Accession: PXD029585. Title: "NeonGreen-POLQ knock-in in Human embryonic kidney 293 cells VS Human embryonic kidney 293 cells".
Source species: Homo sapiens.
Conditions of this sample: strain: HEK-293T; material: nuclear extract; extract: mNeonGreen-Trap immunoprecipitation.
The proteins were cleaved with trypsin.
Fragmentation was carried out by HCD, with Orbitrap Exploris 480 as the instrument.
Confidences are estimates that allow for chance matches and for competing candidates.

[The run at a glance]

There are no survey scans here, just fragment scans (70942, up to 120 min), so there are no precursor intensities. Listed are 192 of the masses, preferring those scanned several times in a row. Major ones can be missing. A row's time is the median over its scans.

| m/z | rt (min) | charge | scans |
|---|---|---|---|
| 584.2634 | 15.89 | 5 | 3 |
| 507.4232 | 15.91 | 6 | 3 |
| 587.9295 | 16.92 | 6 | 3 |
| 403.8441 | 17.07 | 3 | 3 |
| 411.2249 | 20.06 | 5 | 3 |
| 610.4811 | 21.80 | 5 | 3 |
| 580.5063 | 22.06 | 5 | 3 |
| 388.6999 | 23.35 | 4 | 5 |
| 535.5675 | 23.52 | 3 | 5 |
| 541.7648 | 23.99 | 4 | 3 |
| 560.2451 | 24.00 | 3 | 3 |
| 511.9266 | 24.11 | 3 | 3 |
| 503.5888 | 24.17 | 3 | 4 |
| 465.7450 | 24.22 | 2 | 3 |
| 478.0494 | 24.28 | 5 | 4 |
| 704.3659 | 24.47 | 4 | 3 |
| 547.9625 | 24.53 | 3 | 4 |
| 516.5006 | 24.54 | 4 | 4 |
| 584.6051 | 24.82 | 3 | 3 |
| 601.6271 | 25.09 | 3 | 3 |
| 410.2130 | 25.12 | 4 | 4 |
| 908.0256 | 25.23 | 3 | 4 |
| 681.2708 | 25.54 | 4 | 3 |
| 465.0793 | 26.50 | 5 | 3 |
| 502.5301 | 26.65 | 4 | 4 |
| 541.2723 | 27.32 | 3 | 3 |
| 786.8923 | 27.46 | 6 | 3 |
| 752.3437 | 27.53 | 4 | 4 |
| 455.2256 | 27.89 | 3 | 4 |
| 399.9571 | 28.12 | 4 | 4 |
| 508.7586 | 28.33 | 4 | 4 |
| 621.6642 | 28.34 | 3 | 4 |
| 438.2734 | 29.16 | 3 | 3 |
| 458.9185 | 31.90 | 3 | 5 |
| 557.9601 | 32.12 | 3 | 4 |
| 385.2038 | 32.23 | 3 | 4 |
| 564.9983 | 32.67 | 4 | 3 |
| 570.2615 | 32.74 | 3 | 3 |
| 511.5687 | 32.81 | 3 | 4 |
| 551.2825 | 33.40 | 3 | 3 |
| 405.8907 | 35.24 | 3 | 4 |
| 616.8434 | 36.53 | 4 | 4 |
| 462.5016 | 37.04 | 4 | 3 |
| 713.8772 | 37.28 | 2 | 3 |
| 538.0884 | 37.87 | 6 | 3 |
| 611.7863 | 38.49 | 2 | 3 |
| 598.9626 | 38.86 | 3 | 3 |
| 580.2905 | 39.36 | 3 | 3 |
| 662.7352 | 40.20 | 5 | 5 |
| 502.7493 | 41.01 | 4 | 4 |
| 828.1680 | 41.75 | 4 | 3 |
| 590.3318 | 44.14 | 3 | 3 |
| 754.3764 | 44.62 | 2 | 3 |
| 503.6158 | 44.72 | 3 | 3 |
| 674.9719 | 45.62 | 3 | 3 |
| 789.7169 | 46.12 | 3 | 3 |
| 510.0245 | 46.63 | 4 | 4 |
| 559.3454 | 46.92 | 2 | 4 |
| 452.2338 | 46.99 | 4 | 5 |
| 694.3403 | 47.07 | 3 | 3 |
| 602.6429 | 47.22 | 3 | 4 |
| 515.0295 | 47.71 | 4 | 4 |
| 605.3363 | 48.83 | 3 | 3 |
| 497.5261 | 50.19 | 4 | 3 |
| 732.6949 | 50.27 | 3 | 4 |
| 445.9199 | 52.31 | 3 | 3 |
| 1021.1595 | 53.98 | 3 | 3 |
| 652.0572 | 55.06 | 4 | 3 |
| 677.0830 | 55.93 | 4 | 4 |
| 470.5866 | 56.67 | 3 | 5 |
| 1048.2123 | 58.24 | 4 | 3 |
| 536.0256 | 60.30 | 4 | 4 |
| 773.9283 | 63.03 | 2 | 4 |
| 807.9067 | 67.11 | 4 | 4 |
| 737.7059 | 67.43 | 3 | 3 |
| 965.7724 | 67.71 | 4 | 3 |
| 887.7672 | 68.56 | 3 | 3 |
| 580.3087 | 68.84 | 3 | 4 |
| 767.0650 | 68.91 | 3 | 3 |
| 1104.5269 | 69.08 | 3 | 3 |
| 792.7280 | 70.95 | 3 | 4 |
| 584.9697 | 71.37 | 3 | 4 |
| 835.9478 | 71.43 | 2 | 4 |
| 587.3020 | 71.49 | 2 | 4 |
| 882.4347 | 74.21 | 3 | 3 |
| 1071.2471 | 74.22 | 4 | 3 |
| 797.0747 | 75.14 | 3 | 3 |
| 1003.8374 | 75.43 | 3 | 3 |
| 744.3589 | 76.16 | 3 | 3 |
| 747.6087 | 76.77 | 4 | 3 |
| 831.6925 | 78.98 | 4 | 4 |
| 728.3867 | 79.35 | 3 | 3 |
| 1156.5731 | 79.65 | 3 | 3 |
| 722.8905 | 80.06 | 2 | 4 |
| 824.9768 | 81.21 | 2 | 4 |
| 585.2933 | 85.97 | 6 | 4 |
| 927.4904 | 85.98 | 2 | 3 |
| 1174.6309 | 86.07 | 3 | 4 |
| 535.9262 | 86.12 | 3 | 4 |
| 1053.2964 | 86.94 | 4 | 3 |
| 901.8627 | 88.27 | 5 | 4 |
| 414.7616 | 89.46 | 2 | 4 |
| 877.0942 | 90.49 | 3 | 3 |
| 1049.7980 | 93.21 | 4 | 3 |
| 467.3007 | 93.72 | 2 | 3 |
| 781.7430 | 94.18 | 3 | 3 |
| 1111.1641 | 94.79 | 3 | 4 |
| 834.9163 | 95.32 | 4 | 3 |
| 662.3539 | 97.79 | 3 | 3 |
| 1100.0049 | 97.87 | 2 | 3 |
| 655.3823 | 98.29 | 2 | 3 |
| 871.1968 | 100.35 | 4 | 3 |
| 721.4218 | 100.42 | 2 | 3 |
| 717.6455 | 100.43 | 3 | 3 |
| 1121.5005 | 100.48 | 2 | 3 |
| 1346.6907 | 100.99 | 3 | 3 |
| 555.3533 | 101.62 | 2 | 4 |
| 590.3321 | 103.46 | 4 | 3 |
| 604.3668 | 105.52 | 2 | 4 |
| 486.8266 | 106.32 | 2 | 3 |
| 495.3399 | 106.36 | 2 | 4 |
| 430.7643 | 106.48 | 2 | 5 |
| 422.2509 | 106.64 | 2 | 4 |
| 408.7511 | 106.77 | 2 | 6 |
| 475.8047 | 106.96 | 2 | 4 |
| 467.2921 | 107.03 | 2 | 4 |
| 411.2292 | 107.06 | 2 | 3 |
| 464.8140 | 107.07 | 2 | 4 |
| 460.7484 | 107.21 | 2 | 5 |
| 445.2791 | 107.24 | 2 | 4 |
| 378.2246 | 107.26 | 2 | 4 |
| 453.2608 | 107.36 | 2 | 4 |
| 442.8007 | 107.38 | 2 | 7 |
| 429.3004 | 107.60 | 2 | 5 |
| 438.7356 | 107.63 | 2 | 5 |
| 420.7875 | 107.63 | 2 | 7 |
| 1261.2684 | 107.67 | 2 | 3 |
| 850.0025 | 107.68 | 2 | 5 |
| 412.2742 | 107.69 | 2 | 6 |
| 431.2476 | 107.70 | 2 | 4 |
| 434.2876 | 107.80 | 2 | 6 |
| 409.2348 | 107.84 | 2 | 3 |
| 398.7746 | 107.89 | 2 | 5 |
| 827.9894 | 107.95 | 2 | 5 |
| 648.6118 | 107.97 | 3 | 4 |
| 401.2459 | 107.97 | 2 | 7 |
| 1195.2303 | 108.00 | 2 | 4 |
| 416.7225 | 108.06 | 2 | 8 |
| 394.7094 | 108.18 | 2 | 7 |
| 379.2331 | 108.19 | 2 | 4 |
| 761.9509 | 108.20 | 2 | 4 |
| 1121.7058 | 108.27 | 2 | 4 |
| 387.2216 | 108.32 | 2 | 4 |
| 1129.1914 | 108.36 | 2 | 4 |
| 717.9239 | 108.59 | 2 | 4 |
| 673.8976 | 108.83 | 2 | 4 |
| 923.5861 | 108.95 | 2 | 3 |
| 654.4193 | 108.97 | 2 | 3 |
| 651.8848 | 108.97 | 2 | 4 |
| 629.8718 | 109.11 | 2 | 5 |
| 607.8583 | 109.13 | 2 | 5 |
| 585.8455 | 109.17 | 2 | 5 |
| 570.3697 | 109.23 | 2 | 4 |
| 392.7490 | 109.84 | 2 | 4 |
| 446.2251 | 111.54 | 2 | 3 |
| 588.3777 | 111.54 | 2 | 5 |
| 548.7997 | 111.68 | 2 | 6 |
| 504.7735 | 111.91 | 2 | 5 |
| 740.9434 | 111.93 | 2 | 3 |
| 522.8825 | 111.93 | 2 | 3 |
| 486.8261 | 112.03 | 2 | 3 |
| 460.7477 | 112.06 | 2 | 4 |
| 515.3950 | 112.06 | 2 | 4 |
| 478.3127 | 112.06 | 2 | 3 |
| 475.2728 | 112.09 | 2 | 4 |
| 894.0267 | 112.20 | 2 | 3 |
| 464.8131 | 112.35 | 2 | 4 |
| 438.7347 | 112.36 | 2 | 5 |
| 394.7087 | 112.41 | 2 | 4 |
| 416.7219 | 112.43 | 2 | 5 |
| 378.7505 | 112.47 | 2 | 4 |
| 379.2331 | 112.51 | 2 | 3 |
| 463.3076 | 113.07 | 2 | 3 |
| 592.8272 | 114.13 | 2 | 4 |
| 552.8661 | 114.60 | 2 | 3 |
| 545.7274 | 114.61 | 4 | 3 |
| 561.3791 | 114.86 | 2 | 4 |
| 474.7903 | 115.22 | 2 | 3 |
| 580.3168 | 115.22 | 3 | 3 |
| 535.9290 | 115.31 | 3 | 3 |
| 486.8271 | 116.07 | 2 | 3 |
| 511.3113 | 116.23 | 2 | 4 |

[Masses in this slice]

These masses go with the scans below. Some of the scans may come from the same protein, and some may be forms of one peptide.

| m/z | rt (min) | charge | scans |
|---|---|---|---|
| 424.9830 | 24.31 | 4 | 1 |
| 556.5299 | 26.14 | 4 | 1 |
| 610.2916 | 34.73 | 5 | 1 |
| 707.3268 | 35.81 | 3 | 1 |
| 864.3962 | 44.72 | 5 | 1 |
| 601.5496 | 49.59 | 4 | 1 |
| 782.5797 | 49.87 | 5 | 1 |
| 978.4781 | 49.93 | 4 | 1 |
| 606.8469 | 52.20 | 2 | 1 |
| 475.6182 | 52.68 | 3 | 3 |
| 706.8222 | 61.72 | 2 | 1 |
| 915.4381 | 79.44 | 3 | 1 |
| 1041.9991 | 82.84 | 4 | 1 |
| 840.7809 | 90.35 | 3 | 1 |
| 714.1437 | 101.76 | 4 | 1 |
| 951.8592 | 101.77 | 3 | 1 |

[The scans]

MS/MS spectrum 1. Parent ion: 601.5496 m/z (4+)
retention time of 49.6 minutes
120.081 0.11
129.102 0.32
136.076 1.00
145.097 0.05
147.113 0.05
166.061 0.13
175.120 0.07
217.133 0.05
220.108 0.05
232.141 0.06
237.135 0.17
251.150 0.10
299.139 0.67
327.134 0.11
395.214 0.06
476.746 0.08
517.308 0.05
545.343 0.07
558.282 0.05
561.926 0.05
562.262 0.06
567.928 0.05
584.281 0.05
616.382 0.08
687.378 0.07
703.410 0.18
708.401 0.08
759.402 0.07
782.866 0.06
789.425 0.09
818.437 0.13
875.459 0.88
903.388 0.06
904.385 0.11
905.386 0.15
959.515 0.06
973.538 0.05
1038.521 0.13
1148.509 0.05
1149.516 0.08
Fragment matches: 147.113 y1 +K; 545.343 y4 +IER; 708.401 y5 +Y; 251.150 b2 +LH; 562.262 b9(2+); 129.102 y1-H2O; 818.437 y6-H2O; 120.081 immonium F; 136.076 immonium Y
Sequence: LHEAHFKEMESIDQYIERK (prob. 0.90)
From: Nucleolar and spindle-associated protein 1 (NUSAP1, Q9BXS6)

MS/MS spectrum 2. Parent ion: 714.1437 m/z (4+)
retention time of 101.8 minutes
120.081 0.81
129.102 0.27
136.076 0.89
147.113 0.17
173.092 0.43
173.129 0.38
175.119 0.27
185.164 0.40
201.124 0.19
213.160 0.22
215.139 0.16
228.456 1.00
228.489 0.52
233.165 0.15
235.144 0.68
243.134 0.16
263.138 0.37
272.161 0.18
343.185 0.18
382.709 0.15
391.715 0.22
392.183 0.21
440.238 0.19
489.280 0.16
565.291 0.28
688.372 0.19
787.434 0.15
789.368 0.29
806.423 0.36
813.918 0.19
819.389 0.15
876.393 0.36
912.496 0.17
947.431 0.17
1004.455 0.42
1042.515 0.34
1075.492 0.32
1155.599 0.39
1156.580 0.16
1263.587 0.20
Fragment matches: 147.113 y1 +K; 912.496 y8; 813.918 y14(2+); 213.160 b2 +VL; 129.102 y1-H2O; 185.164 a2; 120.081 immonium F
Sequence: VLFVRNLANTVTEEILEKAFSQFGK (prob. 0.60)
From: Heterogeneous nuclear ribonucleoprotein Q (SYNCRIP, O60506), if the peptide is right
Further peaks fit a co-eluting peptide: YVELFLNSTAGASGGAYEHR, 3+, precursor 714.68. Ions: 175.119 y1; 263.138 b2; 392.183 b3; 789.368 y7; 876.393 y8; 947.431 y9; 1004.455 y10; 1075.492 y11

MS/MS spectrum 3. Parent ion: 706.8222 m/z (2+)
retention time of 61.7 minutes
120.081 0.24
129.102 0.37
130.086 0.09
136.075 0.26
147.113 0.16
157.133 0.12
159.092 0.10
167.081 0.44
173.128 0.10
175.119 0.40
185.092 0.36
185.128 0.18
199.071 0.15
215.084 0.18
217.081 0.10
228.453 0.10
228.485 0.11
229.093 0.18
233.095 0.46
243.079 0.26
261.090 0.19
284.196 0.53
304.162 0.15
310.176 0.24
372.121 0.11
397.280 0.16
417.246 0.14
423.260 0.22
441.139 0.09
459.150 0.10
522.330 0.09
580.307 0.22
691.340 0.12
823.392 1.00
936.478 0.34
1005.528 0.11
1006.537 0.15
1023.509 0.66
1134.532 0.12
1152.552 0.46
Fragment matches: 175.119 y1 +R; 304.162 y2 +E; 417.246 y3 +I; 580.307 y4 +Y; 823.392 y6 +DQ; 936.478 y7 +I; 1023.509 y8 +S; 1152.552 y9 +E; 261.090 b2 +EM; 691.340 y5-NH3; 1134.532 y9-H2O; 243.079 b2-H2O; 372.121 b3-H2O; 459.150 b4-H2O; 233.095 a2; 199.071 internal ES-H2O; 217.081 internal ES; 136.075 immonium Y
Sequence: EMESIDQYIER (prob. 0.99)
From: Nucleolar and spindle-associated protein 1 (NUSAP1, Q9BXS6)

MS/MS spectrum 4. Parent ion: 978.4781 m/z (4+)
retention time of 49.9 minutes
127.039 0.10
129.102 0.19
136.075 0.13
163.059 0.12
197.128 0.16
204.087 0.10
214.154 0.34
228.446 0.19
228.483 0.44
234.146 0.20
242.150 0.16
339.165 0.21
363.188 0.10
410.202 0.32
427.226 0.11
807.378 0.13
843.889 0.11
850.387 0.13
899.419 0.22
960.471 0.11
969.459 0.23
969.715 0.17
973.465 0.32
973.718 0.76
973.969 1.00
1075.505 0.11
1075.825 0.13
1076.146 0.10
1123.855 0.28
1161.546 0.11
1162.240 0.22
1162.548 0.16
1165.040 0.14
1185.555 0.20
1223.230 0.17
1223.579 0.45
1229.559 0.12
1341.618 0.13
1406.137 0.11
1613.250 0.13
Fragment matches: 234.146 y2 +SK; 363.188 y3 +E; 843.889 y15(2+); 1165.040 y21(2+); 1229.559 y22(2+) +E; 1341.618 y24(2+) +SH; 1406.137 y25(2+) +E; 1123.855 y30(3+); 1161.546 y31(3+) +I; 1223.230 y33(3+) +NA; 242.150 b2 +QL; 427.226 b4 +NA; 129.102 y1-H2O; 339.165 b3-NH3; 410.202 b4-NH3; 214.154 a2; 973.465 prec-H2O(4+); 973.718 prec-NH3(4+); 136.075 immonium Y; 973.969 prec-NH3(4+) 13C
Sequence: QLNAIESTKIESHETANLQDDRNSQSSSVSYLESK picked at isotope +2 (prob. 0.90)
From: PHD finger protein 3 (PHF3, Q92576)

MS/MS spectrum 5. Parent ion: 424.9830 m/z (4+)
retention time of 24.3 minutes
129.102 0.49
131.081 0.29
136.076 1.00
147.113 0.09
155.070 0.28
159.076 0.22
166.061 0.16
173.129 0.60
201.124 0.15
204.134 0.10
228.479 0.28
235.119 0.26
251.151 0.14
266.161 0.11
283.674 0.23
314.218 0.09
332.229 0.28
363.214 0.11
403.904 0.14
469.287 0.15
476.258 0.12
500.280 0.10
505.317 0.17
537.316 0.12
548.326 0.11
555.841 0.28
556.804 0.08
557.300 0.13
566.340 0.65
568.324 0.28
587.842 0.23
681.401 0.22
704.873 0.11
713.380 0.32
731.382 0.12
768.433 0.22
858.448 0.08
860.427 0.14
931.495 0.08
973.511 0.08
Fragment matches: 147.113 y1 +K; 204.134 y2 +G; 332.229 y3 +K; 469.287 y4 +H; 566.340 y5 +P; 283.674 y5(2+); 858.448 y7 +YE; 713.380 y12(2+); 159.076 b2 +AS; 363.214 b7(2+); 129.102 y1-H2O; 314.218 y3-H2O; 704.873 y12-NH3(2+); 131.081 a2; 173.129 internal SL-CO; 201.124 internal SL; 235.119 internal PH; 266.161 internal HK; 136.076 immonium Y
Sequence: ASLSRPLNYEPHKGK (prob. 0.99)
From: Nucleolar and spindle-associated protein 1 (NUSAP1, Q9BXS6)

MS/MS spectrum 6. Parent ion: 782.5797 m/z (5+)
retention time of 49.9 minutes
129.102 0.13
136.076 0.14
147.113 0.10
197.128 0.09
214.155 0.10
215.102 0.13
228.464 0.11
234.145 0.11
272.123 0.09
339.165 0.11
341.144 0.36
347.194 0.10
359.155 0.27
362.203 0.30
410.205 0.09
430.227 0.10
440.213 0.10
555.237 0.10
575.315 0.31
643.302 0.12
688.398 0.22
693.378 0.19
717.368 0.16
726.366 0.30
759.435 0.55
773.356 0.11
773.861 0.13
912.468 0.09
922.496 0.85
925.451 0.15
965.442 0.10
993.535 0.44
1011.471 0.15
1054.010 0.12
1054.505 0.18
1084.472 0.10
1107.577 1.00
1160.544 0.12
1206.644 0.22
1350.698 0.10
Fragment matches: 147.113 y1 +K; 234.145 y2 +S; 726.366 y6; 912.468 y8 +SV; 965.442 y17(2+); 129.102 y1-H2O; 339.165 b3-NH3; 410.205 b4-NH3; 717.368 b13-H2O(2+); 925.451 b17-NH3(2+); 214.155 a2; 136.076 immonium Y
Sequence: QLNAIESTKIESHETANLQDDRNSQSSSVSYLESK (prob. 0.60)
From: PHD finger protein 3 (PHF3, Q92576), if the peptide is right
Further peaks fit a co-eluting peptide: VDGSVNAYAINVSQK, 2+, precursor 782.90. Ions: 215.102 b2; 272.123 b3; 359.155 b4; 362.203 y3; 575.315 y5; 643.302 b7; 688.398 y6; 759.435 y7; 922.496 y8; 993.535 y9; 1107.577 y10; 1206.644 y11; 1350.698 y13

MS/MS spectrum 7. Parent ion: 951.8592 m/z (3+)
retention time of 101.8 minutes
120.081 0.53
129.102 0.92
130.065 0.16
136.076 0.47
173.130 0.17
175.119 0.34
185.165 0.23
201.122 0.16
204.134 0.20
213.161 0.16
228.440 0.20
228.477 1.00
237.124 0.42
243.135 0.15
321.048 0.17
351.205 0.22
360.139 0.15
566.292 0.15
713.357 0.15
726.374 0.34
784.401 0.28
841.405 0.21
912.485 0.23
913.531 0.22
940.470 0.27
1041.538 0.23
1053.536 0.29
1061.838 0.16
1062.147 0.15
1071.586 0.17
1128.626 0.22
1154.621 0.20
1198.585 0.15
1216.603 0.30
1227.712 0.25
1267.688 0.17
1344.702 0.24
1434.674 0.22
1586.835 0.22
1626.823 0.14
Fragment matches: 204.134 y2 +GK; 351.205 y3 +F; 566.292 y5 +SQ; 713.357 y6 +F; 784.401 y7 +A; 912.485 y8 +K; 1041.538 y9 +E; 1154.621 y10 +L; 1267.688 y11 +I; 1626.823 y14 +TEE; 213.161 b2 +VL; 1227.712 b11; 1586.835 b14 +TEE; 129.102 y1-H2O; 185.165 a2; 360.139 internal TEE; 120.081 immonium F
Sequence: VLFVRNLANTVTEEILEKAFSQFGK (prob. 0.90)
From: Heterogeneous nuclear ribonucleoprotein Q (SYNCRIP, O60506)

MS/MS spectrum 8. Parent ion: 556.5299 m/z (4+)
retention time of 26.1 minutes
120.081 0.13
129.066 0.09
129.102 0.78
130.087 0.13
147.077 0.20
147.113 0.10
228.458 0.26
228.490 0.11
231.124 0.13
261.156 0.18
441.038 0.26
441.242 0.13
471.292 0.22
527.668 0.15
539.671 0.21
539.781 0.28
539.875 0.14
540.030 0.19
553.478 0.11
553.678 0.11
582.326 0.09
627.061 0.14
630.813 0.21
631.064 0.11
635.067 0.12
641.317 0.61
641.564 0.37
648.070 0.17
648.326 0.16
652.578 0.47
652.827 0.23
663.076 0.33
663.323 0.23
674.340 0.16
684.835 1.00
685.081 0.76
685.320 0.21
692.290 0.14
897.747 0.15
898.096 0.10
Fragment matches: 147.113 y1 +K; 261.156 y2 +N; 471.292 y4 +PI; 692.290 b11(2+); 129.102 y1-H2O; 130.087 y1-NH3; 582.326 y5-NH3; 120.081 immonium F
Sequence: KHFEEHNSMNELKQPINK (prob. 0.60)
From: a variant or close relative of Nucleolar and spindle-associated protein 1 (NUSAP1, Q9BXS6), if the peptide is right

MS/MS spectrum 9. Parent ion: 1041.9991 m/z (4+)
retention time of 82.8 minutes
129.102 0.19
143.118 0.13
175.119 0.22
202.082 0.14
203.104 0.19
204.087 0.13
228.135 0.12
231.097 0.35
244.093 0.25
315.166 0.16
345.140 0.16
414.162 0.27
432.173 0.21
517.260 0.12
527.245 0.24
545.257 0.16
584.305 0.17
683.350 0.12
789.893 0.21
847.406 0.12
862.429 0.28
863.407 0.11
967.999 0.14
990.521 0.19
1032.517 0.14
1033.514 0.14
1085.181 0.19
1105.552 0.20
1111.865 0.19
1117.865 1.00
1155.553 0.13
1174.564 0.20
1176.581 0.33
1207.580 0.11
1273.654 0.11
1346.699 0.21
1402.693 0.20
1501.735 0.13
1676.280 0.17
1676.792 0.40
Fragment matches: no assignments
Sequence: unknown

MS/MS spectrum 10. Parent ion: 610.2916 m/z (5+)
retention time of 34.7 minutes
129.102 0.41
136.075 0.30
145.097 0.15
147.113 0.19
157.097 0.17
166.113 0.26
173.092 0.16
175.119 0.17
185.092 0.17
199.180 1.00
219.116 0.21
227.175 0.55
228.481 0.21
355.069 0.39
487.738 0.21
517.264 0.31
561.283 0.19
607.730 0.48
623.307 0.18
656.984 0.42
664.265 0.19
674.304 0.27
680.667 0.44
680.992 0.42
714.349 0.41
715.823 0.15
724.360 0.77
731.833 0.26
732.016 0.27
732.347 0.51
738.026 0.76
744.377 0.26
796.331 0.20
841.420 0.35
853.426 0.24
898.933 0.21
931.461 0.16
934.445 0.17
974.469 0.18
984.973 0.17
Fragment matches: 147.113 y1 +K; 517.264 y5; 724.360 y14(2+); 715.823 b13(2+); 129.102 y1-H2O
Sequence: VPSPPDEHQEAENAVSSGNRDSKVPSEGK (prob. 0.60)
From: Nucleolar and spindle-associated protein 1 (NUSAP1, Q9BXS6), if the peptide is right

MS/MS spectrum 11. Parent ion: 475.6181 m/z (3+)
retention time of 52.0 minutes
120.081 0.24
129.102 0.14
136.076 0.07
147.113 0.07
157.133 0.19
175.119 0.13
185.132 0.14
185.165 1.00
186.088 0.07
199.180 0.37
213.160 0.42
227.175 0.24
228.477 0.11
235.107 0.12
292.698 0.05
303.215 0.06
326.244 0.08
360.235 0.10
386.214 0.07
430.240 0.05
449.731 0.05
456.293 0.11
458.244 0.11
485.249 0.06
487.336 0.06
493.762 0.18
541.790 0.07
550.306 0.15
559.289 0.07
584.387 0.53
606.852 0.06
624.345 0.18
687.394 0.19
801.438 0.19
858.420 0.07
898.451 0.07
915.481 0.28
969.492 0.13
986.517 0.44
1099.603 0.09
Fragment matches: 147.113 y1 +K; 303.215 y2 +R; 487.336 y4 +AL; 584.387 y5 +P; 292.698 y5(2+); 687.394 y6 +C; 801.438 y7 +N; 915.481 y8 +N; 458.244 y8(2+); 986.517 y9 +A; 493.762 y9(2+); 1099.603 y10 +L; 550.306 y10(2+); 606.852 y11(2+) +I; 213.160 b2 +LV; 326.244 b3 +I; 129.102 y1-H2O; 898.451 y8-NH3; 449.731 y8-NH3(2+); 969.492 y9-NH3; 485.249 y9-NH3(2+); 541.790 y10-NH3(2+); 185.165 a2; 186.088 internal AN; 199.180 internal IL-CO; 227.175 internal IL
Sequence: LVILANNCPALRK (prob. 0.99)
From: Large ribosomal subunit protein eL30 (RPL30, P62888)

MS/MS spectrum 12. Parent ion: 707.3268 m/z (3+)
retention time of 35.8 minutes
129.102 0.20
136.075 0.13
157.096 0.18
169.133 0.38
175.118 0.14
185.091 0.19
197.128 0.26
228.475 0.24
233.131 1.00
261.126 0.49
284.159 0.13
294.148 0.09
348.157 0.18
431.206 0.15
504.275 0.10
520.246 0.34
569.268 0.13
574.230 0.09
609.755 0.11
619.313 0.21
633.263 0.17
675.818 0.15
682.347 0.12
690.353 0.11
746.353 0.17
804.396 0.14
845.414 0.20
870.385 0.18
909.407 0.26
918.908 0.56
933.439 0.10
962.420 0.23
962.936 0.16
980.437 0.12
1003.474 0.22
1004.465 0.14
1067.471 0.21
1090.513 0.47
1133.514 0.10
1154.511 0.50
Fragment matches: 175.118 y1 +R; 520.246 y5; 619.313 y6 +V; 690.353 y7 +A; 804.396 y8 +N; 933.439 y9 +E; 1004.465 y10 +A; 1133.514 y11 +E; 870.385 y16(2+); 918.908 y17(2+) +P; 962.420 y18(2+) +S; 197.128 b2 +VP; 284.159 b3 +S; 169.133 a2
Sequence: VPSPPDEHQEAENAVSSGNR (prob. 0.99)
From: Nucleolar and spindle-associated protein 1 (NUSAP1, Q9BXS6)
Further peaks fit a co-eluting peptide: M(+15.99)LSSAYISDHM(+15.99)K, 2+, precursor 707.82. Ions: 261.126 b2; 294.148 y2; 348.157 b3; 431.206 y3; 633.263 y5; 746.353 y6; 909.407 y7; 1154.511 y10

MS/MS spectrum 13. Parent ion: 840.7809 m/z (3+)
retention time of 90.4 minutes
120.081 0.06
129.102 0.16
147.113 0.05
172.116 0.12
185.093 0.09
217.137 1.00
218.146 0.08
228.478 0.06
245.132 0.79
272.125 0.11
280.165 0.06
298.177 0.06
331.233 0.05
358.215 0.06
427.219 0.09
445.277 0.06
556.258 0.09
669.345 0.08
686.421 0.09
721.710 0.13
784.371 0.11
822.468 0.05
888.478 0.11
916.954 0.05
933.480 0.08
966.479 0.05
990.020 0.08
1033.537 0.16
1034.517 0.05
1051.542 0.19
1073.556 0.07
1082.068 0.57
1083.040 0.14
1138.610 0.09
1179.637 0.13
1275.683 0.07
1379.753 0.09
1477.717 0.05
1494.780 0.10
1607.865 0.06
Fragment matches: 147.113 y1 +K; 331.233 y3 +LA; 445.277 y4 +N; 686.421 y6 +LQ; 888.478 y8 +SD; 1051.542 y9 +Y; 1179.637 y10 +K; 1379.753 y12 +SL; 1494.780 y13 +D; 1607.865 y14 +L; 933.480 y16(2+) +EE; 990.020 y17(2+) +L; 1033.537 y18(2+) +S; 1082.068 y19(2+) +P; 721.710 y19(3+); 1138.610 y20(2+) +I; 245.132 b2 +MI; 358.215 b3 +I; 129.102 y1-H2O; 1034.517 y9-NH3; 1275.683 y11-NH3; 1073.556 y19-NH3(2+); 217.137 a2; 185.093 internal PS; 280.165 internal IPS-H2O; 298.177 internal IPS; 427.219 internal PSLE; 556.258 internal PSLEE; 669.345 internal PSLEEL
Sequence: MIIPSLEELDSLKYSDLQNLAK (prob. 0.99)
From: Nucleolar and spindle-associated protein 1 (NUSAP1, Q9BXS6)

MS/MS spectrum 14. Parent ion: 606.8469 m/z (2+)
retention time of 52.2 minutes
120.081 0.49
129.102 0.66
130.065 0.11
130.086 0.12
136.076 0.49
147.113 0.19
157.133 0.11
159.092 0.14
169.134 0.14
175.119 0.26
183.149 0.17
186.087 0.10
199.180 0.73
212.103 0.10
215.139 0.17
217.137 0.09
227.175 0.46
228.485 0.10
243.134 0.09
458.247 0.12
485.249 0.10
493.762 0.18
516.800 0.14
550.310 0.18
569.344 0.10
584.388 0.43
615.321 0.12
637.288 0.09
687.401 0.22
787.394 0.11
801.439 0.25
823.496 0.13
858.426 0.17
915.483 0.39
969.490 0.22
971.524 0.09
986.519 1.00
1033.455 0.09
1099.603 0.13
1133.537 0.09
Compared with scan 11, the neutral mass is about 212.15 Da lighter. Recurring here: that scan's y6, y7, y8, y8(2+), y9, y9(2+), y10 and y10(2+).
Fragment matches: 147.113 y1 +K; 584.388 y5; 687.401 y6 +C; 801.439 y7 +N; 915.483 y8 +N; 458.247 y8(2+); 986.519 y9 +A; 493.762 y9(2+); 1099.603 y10 +L; 550.310 y10(2+); 227.175 b2 +IL; 129.102 y1-H2O; 130.086 y1-NH3; 969.490 y9-NH3; 485.249 y9-NH3(2+); 199.180 a2; 186.087 internal AN
Sequence: ILANNCPALRK (prob. 0.99)
From: Large ribosomal subunit protein eL30 (RPL30, P62888)

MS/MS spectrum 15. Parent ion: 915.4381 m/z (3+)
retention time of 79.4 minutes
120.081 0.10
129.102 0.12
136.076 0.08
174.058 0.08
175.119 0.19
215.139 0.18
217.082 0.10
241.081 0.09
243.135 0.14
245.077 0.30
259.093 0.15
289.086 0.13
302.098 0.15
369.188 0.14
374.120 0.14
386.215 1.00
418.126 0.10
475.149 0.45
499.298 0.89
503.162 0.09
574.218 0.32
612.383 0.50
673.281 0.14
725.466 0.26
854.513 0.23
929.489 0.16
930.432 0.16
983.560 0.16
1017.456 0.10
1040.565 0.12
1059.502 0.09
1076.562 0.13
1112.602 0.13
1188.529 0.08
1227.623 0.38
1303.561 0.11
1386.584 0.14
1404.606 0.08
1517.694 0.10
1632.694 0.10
Fragment matches: 175.119 y1 +R; 386.215 y3 +PN; 499.298 y4 +L; 612.383 y5 +I; 725.466 y6 +L; 854.513 y7 +E; 983.560 y8 +E; 1112.602 y9 +E; 1227.623 y10 +D; 174.058 b1 +(+42.01)-M; 289.086 b2 +D; 418.126 b3 +E; 475.149 b4 +G; 574.218 b5 +V; 673.281 b6 +V; 930.432 b8 +KE; 1017.456 b9 +S; 1188.529 b11 +GN; 1303.561 b12 +D; 1404.606 b13 +T; 1517.694 b14 +I; 1632.694 b15 +D; 369.188 y3-NH3; 1386.584 b13-H2O; 215.139 internal TI; 217.082 internal ES; 241.081 internal EE-H2O; 243.135 internal EL; 245.077 internal DE; 259.093 internal EE; 302.098 internal DEG; 374.120 internal DEE; 503.162 internal DEEE
Sequence: (+42.01)-MDEGVVKESGNDTIDEEELILPNR (prob. 0.99)
From: PHD finger protein 3 (PHF3, Q92576)

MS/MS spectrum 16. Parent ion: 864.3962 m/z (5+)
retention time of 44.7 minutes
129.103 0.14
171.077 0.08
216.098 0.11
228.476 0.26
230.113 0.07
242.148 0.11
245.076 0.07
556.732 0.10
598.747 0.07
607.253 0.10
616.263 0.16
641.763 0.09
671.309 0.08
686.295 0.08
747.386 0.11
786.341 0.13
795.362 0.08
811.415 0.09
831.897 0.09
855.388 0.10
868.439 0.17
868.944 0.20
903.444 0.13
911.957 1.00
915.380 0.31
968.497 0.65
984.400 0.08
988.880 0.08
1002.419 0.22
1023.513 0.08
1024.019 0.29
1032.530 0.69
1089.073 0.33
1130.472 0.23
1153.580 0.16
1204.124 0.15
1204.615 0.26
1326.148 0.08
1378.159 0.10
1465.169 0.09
Fragment matches: 747.386 y13(2+); 811.415 y14(2+) +Q; 868.439 y15(2+) +N; 911.957 y16(2+) +S; 968.497 y17(2+) +I; 1032.530 y18(2+) +Q; 1089.073 y19(2+) +I; 1153.580 y20(2+) +E; 1204.124 y21(2+) +T; 1326.148 y23(2+) +DE; 671.309 b6; 786.341 b7 +D; 915.380 b8 +E; 1002.419 b9 +S; 1130.472 b10 +Q; 616.263 b11(2+) +T; 129.103 y1-H2O; 903.444 y16-NH3(2+); 1023.513 y18-H2O(2+); 1024.019 y18-NH3(2+); 984.400 b9-H2O; 556.732 b10-H2O(2+); 607.253 b11-H2O(2+); 686.295 b13-H2O(2+); 216.098 internal SQ; 230.113 internal QT; 242.148 internal IQ; 245.076 internal DE; 868.944 y15(2+) 13C
Sequence: KGNENQDESQTSASSCDETEIQISNQEEAERQPLGHVTK picked at isotope +1 (prob. 0.90)
From: Nucleolar and spindle-associated protein 1 (NUSAP1, Q9BXS6)

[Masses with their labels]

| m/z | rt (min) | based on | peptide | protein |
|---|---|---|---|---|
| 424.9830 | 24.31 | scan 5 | ASLSRPLNYEPHKGK | NUSAP1 |
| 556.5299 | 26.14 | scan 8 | KHFEEHNSMNELKQPINK (uncertain) | a variant or close relative of NUSAP1, if the peptide is right |
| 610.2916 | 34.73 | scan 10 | VPSPPDEHQEAENAVSSGNRDSKVPSEGK (uncertain) | NUSAP1, if the peptide is right |
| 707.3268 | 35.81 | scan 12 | VPSPPDEHQEAENAVSSGNR | NUSAP1 |
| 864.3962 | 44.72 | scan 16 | KGNENQDESQTSASSCDETEIQISNQEEAERQPLGHVTK picked at isotope +1 | NUSAP1 |
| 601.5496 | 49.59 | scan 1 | LHEAHFKEMESIDQYIERK | NUSAP1 |
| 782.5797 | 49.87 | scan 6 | QLNAIESTKIESHETANLQDDRNSQSSSVSYLESK (uncertain) | PHF3, if the peptide is right |
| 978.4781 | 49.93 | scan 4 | QLNAIESTKIESHETANLQDDRNSQSSSVSYLESK picked at isotope +2 | PHF3 |
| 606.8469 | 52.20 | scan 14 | ILANNCPALRK | RPL30 |
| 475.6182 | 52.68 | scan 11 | LVILANNCPALRK | RPL30 |
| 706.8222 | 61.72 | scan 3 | EMESIDQYIER | NUSAP1 |
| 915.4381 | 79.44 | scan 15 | (+42.01)-MDEGVVKESGNDTIDEEELILPNR | PHF3 |
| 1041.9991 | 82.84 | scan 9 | not assigned | - |
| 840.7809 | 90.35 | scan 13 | MIIPSLEELDSLKYSDLQNLAK | NUSAP1 |
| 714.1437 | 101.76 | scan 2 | VLFVRNLANTVTEEILEKAFSQFGK (uncertain) | SYNCRIP, if the peptide is right |
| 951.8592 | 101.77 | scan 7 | VLFVRNLANTVTEEILEKAFSQFGK | SYNCRIP |

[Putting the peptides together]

- Scans 1, 3, 5, 12, 13 and 16: 6 peptides of Nucleolar and spindle-associated protein 1 (NUSAP1, Q9BXS6). These scans cover residues 1-22, 49-87, 133-152, 188-206 and 362-376 of its 441 residues. Scans 8 and 10 may belong here too.
- Scans 4 and 15: 2 peptides of PHD finger protein 3 (PHF3, Q92576). These scans cover residues 89-112 and 450-484 of its 2039 residues. Scan 6 may belong here too.
- Scans 11 and 14: 2 peptides of Large ribosomal subunit protein eL30 (RPL30, P62888). These scans cover residues 45-57 of its 115 residues.